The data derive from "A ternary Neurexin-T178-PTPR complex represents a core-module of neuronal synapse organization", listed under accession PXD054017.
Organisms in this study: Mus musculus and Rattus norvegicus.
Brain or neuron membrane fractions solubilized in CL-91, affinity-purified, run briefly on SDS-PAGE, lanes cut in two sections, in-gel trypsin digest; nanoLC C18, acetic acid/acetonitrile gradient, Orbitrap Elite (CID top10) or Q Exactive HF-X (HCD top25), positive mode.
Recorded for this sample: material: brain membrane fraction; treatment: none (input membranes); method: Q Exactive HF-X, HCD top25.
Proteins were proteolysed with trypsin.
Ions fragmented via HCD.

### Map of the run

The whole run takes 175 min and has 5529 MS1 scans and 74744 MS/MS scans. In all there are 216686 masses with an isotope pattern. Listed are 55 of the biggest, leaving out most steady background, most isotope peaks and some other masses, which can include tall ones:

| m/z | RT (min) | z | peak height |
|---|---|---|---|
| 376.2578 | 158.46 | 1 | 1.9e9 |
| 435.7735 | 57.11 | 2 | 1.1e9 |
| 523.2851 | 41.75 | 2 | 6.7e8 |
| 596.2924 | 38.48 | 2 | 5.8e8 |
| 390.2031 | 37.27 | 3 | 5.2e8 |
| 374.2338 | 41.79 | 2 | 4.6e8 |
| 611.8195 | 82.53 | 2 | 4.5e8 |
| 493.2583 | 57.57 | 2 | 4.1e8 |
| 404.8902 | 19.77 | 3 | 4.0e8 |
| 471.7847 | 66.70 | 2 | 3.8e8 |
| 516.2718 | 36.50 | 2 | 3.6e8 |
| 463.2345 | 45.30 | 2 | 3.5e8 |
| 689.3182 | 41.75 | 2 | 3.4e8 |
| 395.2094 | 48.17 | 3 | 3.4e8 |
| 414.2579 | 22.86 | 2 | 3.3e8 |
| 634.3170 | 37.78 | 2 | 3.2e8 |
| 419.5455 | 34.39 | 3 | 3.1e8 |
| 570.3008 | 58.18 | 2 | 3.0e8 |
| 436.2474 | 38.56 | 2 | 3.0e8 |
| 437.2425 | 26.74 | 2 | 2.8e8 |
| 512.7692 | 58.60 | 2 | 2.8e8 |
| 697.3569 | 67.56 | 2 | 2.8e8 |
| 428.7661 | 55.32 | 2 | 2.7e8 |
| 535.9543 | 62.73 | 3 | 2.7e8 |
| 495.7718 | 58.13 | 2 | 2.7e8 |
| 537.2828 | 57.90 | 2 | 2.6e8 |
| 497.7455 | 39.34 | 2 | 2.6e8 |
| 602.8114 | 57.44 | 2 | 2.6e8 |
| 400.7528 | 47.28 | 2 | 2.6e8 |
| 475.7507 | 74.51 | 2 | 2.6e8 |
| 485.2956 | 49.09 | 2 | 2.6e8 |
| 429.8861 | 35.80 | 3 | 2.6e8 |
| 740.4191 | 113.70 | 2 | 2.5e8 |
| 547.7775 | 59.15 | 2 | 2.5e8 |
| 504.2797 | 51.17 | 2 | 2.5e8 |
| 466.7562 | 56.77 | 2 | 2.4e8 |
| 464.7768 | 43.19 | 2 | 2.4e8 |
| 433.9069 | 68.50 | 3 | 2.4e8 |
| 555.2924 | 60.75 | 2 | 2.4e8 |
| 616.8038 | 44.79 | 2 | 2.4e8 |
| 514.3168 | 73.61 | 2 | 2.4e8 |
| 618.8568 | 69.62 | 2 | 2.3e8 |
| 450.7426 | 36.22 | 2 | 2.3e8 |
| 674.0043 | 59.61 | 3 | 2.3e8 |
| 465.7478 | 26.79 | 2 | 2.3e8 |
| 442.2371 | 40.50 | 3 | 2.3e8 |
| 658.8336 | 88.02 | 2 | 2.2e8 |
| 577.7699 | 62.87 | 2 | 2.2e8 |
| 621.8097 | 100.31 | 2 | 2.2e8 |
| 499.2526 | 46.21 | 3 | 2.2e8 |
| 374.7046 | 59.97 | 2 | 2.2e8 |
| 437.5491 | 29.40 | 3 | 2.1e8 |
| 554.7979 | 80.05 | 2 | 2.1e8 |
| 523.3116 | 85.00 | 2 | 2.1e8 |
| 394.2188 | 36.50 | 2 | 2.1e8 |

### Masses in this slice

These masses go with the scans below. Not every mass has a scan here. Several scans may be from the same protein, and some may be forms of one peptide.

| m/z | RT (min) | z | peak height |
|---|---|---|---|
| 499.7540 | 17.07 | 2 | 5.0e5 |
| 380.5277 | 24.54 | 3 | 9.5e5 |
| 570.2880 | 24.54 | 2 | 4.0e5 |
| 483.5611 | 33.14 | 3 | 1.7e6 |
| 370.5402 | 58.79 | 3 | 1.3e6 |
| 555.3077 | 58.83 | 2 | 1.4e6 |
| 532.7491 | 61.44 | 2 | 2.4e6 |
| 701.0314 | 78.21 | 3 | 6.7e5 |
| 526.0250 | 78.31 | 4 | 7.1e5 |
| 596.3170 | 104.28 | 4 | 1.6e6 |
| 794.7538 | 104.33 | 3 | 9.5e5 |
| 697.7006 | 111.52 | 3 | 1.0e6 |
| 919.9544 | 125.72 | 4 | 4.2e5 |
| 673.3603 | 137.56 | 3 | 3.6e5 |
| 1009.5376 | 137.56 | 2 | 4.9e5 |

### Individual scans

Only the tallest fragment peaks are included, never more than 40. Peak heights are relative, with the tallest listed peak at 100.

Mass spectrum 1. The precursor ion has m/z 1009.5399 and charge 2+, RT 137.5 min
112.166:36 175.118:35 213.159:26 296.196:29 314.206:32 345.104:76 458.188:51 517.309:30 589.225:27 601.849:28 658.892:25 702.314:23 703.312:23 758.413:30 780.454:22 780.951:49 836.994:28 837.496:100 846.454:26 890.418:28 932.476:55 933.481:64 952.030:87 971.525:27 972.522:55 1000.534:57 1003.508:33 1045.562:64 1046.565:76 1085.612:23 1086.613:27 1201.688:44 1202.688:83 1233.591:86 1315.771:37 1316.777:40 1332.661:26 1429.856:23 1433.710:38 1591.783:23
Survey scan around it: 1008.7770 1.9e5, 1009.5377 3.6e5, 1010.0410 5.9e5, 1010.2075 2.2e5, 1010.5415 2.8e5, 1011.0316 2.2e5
What each peak is:
| m/z | ion |
|---|---|
| 175.118 | y1 |
| 517.309 | y5 |
| 890.418 | y8 |
| 1003.508 | y9 |
| 1233.591 | y11 |
| 1332.661 | y12 |
| 1433.710 | y13 |
| 1591.783 | y15 |
| 213.159 | b2 |
| 314.206 | b3 |
| 296.196 | b3-H2O |
| 1000.534 | precursor-H2O^2 |
Plausible peptides: {"LVTLSATVTELEEDLGTAR": "high"}

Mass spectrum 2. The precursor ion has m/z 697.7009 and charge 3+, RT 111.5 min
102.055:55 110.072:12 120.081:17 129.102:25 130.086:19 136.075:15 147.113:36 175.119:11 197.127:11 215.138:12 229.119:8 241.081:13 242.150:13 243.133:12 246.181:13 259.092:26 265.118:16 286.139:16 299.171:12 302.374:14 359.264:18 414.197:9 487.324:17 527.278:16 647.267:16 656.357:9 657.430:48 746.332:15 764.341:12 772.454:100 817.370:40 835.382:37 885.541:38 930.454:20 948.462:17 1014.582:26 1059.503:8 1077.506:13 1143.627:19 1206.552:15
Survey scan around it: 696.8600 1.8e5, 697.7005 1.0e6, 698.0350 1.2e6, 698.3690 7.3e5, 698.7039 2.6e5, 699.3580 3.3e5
What each peak is:
| m/z | ion |
|---|---|
| 147.113 | y1 |
| 246.181 | y2 |
| 359.264 | y3 |
| 487.324 | y4 |
| 657.430 | y6 |
| 772.454 | y7 |
| 885.541 | y8 |
| 1014.582 | y9 |
| 1143.627 | y10 |
| 764.341 | b6 |
| 835.382 | b7 |
| 948.462 | b8 |
| 1077.506 | b9 |
| 1206.552 | b10 |
| 129.102 | y1-H2O |
| 130.086 | y1-NH3 |
| 647.267 | b5-H2O |
| 817.370 | b7-H2O |
| 930.454 | b8-H2O |
| 1059.503 | b9-H2O |
| 102.055 | a1 |
| 265.118 | a2 |
| 215.138 | IE-CO internal |
| 229.119 | ID internal |
| 241.081 | EE-H2O internal |
| 242.150 | LQ internal |
| 243.133 | IE internal |
| 259.092 | EE internal |
| 286.139 | DVA internal |
| 299.171 | GLQ internal |
| 414.197 | DGLQ internal |
| 136.075 | imm Y |
Plausible peptides: {"EYEKDVAIEEIDGLQLVK": "high"}

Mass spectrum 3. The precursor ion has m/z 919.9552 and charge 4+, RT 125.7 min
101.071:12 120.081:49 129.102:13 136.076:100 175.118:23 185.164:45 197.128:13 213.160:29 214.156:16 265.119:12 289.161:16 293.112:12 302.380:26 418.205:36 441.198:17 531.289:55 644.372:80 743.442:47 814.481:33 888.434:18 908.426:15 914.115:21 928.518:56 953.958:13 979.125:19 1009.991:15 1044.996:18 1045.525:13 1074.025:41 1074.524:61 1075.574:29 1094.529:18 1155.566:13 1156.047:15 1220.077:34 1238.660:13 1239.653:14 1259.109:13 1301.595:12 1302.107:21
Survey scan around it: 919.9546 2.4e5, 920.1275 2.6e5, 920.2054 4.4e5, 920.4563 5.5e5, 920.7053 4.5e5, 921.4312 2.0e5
What each peak is:
| m/z | ion |
|---|---|
| 175.118 | y1 |
| 418.205 | y3 |
| 531.289 | y4 |
| 644.372 | y5 |
| 743.442 | y6 |
| 814.481 | y7 |
| 928.518 | y8 |
| 1075.574 | y9 |
| 1238.660 | y10 |
| 213.160 | b2 |
| 1009.991 | b18^2 |
| 1074.025 | b19^2 |
| 1155.566 | b20^2 |
| 1220.077 | b21^2 |
| 1301.595 | b22^2 |
| 1045.525 | b10-H2O |
| 185.164 | a2 |
| 265.119 | YE-CO internal |
| 293.112 | YE internal |
| 101.071 | imm Q |
| 120.081 | imm F |
| 136.076 | imm Y |
| 1074.524 | b19^2 M+1 |
| 1239.653 | y10 M+1 |
| 1302.107 | b22^2 M+1 |
Plausible peptides: {"LVEAAEEAHLKHEFDADLQYEYFNAVLINER": "fairly high"}

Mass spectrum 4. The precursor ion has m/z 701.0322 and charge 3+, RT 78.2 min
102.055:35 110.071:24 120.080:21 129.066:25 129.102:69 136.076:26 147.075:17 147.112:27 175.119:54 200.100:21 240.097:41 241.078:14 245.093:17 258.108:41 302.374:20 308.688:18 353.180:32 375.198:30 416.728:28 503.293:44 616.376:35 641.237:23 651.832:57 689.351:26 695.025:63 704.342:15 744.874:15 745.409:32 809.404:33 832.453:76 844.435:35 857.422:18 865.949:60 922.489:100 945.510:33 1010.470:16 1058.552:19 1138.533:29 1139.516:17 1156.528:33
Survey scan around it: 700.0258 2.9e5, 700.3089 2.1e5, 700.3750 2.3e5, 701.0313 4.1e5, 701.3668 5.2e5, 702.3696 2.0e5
What each peak is:
| m/z | ion |
|---|---|
| 175.119 | y1 |
| 375.198 | y3 |
| 503.293 | y4 |
| 616.376 | y5 |
| 308.688 | y5^2 |
| 745.409 | y6 |
| 832.453 | y7 |
| 416.728 | y7^2 |
| 744.874 | y12^2 |
| 809.404 | y13^2 |
| 865.949 | y14^2 |
| 922.489 | y15^2 |
| 258.108 | b2 |
| 1156.528 | b9 |
| 857.422 | y14-NH3^2 |
| 240.097 | b2-H2O |
| 241.078 | b2-NH3 |
| 353.180 | b3-H2O |
| 1010.470 | b8-NH3 |
| 1138.533 | b9-H2O |
| 1139.516 | b9-NH3 |
| 102.055 | a1 |
| 695.025 | precursor-H2O^3 |
Plausible peptides: {"EQLLEREEEISELKAER": "high"}

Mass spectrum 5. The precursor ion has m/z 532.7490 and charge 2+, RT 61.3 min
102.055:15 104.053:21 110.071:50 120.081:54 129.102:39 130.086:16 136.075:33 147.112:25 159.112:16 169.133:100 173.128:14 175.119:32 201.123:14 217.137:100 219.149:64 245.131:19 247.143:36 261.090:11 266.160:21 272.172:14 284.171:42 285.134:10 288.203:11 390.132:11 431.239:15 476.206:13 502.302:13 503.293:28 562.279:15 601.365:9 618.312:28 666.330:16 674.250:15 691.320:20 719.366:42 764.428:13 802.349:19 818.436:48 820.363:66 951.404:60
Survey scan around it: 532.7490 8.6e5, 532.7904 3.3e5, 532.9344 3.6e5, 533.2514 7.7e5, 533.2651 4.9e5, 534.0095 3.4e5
What each peak is:
| m/z | ion |
|---|---|
| 147.112 | y1 |
| 284.171 | y2 |
| 431.239 | y3 |
| 562.279 | y4 |
| 691.320 | y5 |
| 820.363 | y6 |
| 951.404 | y7 |
| 476.206 | y7^2 |
| 245.131 | b2 |
| 129.102 | y1-H2O |
| 130.086 | y1-NH3 |
| 266.160 | y2-H2O |
| 802.349 | y6-H2O |
| 217.137 | a2 |
| 261.090 | ME internal |
| 285.134 | FH internal |
| 390.132 | MEE internal |
| 102.055 | imm E |
| 104.053 | imm M |
| 110.071 | imm H |
| 120.081 | imm F |
Plausible peptides: {"IMEEMFHK": "high"}

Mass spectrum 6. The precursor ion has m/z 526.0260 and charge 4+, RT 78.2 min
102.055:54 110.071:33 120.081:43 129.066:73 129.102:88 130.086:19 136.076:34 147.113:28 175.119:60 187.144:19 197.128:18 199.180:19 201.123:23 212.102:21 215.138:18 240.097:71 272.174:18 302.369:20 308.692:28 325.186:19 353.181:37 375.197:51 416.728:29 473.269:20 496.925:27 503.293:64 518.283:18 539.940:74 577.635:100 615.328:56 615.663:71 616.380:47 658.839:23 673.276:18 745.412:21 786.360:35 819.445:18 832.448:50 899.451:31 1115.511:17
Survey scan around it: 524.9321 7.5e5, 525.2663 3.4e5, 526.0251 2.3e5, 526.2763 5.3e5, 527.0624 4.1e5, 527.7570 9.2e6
Same neutral mass as scan 4, in a different charge state and at about the same time. Shared peaks include that scan's y1, y3, y4, y5, y5^2, y6, y7 and y7^2.
What each peak is:
| m/z | ion |
|---|---|
| 175.119 | y1 |
| 375.197 | y3 |
| 503.293 | y4 |
| 616.380 | y5 |
| 308.692 | y5^2 |
| 745.412 | y6 |
| 832.448 | y7 |
| 416.728 | y7^2 |
| 473.269 | y8^2 |
| 496.925 | y12^3 |
| 539.940 | y13^3 |
| 577.635 | y14^3 |
| 615.328 | y15^3 |
| 899.451 | b15^2 |
| 240.097 | b2-H2O |
| 353.181 | b3-H2O |
| 102.055 | a1 |
| 201.123 | IS internal |
| 615.663 | y15^3 M+1 |
Plausible peptides: {"EQLLEREEEISELKAER": "high"}

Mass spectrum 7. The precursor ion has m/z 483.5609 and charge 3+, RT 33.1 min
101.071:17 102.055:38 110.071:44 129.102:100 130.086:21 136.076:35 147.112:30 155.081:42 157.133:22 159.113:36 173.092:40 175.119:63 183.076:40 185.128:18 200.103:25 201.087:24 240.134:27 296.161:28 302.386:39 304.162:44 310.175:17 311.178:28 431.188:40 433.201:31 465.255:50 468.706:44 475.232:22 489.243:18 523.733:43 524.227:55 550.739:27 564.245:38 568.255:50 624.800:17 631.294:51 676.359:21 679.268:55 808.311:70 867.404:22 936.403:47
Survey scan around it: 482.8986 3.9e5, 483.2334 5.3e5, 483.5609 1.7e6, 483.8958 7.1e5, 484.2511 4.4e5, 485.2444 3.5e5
What each peak is:
| m/z | ion |
|---|---|
| 175.119 | y1 |
| 304.162 | y2 |
| 433.201 | y3 |
| 564.245 | y4 |
| 679.268 | y5 |
| 808.311 | y6 |
| 936.403 | y7 |
| 468.706 | y7^2 |
| 568.255 | y9^2 |
| 624.800 | y10^2 |
| 201.087 | b2 |
| 523.733 | y8-H2O^2 |
| 524.227 | y8-NH3^2 |
| 183.076 | b2-H2O |
| 296.161 | b3-H2O |
| 867.404 | b8-H2O |
| 102.055 | a1 |
| 173.092 | a2 |
| 157.133 | AL-CO internal |
| 185.128 | AL internal |
| 200.103 | AQ internal |
| 101.071 | imm Q |
Plausible peptides: {"EALAQKEDMEER": "high"}

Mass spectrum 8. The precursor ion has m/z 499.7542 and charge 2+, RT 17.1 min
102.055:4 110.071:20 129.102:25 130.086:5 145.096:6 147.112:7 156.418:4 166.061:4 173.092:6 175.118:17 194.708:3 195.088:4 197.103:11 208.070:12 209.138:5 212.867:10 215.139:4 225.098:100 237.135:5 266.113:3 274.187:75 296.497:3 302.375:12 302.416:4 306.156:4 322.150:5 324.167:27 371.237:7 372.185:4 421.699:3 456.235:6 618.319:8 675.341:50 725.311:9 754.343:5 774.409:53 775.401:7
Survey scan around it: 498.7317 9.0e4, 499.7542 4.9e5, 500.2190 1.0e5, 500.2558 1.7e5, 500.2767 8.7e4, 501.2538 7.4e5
What each peak is:
| m/z | ion |
|---|---|
| 175.118 | y1 |
| 274.187 | y2 |
| 618.319 | y6 |
| 675.341 | y7 |
| 774.409 | y8 |
| 456.235 | y9^2 |
| 225.098 | b2 |
| 324.167 | b3 |
| 372.185 | y3-NH3 |
| 306.156 | b3-H2O |
| 197.103 | a2 |
| 209.138 | HV-CO internal |
| 237.135 | HV internal |
| 110.071 | imm H |
| 775.401 | y8 M+1 |
Plausible peptides: {"SHVGSAADVR": "high"}

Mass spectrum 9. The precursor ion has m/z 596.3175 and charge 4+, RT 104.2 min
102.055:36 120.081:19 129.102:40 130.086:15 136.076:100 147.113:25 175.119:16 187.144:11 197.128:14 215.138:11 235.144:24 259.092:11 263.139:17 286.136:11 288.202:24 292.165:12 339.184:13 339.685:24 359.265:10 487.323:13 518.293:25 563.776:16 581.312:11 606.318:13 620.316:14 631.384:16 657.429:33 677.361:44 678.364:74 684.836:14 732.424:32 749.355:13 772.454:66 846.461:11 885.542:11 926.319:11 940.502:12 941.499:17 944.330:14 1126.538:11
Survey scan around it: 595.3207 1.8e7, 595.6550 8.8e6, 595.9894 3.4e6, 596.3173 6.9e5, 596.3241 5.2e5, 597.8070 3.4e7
Against scan 2, this peptide measures about 291.16 Da heavier. Recurring here: that scan's y1, y3, y4, y6, y7 and y8. Shifted by that mass: scan 2's b7 to 1126.538 (b9 here).
What each peak is:
| m/z | ion |
|---|---|
| 147.113 | y1 |
| 359.265 | y3 |
| 487.323 | y4 |
| 657.429 | y6 |
| 772.454 | y7 |
| 885.542 | y8 |
| 292.165 | b2 |
| 1126.538 | b9 |
| 563.776 | b9^2 |
| 620.316 | b10^2 |
| 684.836 | b11^2 |
| 749.355 | b12^2 |
| 129.102 | y1-H2O |
| 130.086 | y1-NH3 |
| 286.136 | DVA internal |
| 102.055 | imm E |
| 136.076 | imm Y |
Plausible peptides: {"YKEYEKDVAIEEIDGLQLVK": "high"}

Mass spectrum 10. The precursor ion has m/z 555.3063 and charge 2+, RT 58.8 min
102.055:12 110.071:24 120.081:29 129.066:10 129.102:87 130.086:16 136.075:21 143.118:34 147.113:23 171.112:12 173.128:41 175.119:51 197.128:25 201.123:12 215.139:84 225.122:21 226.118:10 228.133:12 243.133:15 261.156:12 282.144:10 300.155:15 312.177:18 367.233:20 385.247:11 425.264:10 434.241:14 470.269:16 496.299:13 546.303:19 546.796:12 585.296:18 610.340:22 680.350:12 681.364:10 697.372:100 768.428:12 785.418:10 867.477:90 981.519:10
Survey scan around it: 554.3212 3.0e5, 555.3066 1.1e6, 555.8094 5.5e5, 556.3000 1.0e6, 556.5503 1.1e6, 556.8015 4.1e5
What each peak is:
| m/z | ion |
|---|---|
| 175.119 | y1 |
| 312.177 | y2 |
| 425.264 | y3 |
| 496.299 | y4 |
| 610.340 | y5 |
| 697.372 | y6 |
| 867.477 | y8 |
| 434.241 | y8^2 |
| 243.133 | b2 |
| 300.155 | b3 |
| 680.350 | y6-NH3 |
| 225.122 | b2-H2O |
| 282.144 | b3-H2O |
| 102.055 | a1 |
| 215.139 | a2 |
| 546.303 | precursor-H2O^2 |
| 546.796 | precursor-NH3^2 |
| 143.118 | IG-CO internal |
| 171.112 | IG internal |
| 173.128 | IS-CO internal |
| 201.123 | IS internal |
| 110.071 | imm H |
| 681.364 | y6-NH3 M+1 |
Plausible peptides: {"EIGISNALHR": "high"}

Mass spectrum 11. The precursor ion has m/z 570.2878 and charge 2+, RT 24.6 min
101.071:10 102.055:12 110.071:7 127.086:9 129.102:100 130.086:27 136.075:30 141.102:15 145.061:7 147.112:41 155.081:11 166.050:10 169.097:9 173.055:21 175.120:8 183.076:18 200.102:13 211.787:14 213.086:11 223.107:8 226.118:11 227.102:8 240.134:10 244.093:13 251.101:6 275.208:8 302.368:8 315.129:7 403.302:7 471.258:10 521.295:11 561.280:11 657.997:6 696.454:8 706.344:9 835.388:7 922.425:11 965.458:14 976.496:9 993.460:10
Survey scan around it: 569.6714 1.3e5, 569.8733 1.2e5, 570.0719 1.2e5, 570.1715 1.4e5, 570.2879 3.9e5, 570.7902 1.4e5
What each peak is:
| m/z | ion |
|---|---|
| 147.112 | y1 |
| 976.496 | y9 |
| 251.101 | b2 |
| 706.344 | b6 |
| 835.388 | b7 |
| 922.425 | b8 |
| 993.460 | b9 |
| 129.102 | y1-H2O |
| 130.086 | y1-NH3 |
| 223.107 | a2 |
| 965.458 | a9 |
| 561.280 | precursor-H2O^2 |
| 102.055 | imm E |
| 136.075 | imm Y |
Plausible peptides: {"YSALRDESAK": "high"}

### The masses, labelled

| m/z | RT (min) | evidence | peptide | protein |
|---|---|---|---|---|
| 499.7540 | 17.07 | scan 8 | SHVGSAADVR | Ppfia4 |
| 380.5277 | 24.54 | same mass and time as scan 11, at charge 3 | YSALRDESAK | Ppfia4 |
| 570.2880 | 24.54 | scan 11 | YSALRDESAK | Ppfia4 |
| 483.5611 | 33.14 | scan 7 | EALAQKEDMEER | Ppfia4 |
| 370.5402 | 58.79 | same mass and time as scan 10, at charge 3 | EIGISNALHR | Ppfia4 |
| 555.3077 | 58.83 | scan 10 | EIGISNALHR | Ppfia4 |
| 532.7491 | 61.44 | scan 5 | IMEEMFHK | Cacna2d3 |
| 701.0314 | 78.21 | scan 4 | EQLLEREEEISELKAER | Ppfia4 |
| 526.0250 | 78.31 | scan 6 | EQLLEREEEISELKAER | Ppfia4 |
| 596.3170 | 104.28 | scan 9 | YKEYEKDVAIEEIDGLQLVK | Cacna2d3 |
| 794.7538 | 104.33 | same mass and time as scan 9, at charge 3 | YKEYEKDVAIEEIDGLQLVK | Cacna2d3 |
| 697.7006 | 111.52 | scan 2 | EYEKDVAIEEIDGLQLVK | Cacna2d3 |
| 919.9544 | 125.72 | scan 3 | LVEAAEEAHLKHEFDADLQYEYFNAVLINER | Cacna2d3 |
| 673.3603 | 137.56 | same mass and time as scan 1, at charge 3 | LVTLSATVTELEEDLGTAR | Ppfia4 |
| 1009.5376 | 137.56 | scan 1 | LVTLSATVTELEEDLGTAR | Ppfia4 |

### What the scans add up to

- Scans 1, 4, 6, 7, 8, 10 and 11: 6 peptides of Liprin-alpha 4 (Ppfia4, B8QI36). These scans cover residues 92-108, 249-267, 286-297, 484-493, 510-519 and 873-882 of its 1187 residues.
- Scans 2, 3, 5 and 9: 4 peptides of Voltage-dependent calcium channel subunit alpha-2/delta-3 (Cacna2d3, Q9Z1L5). These scans cover residues 70-89, 94-101 and 109-139 of its 1091 residues.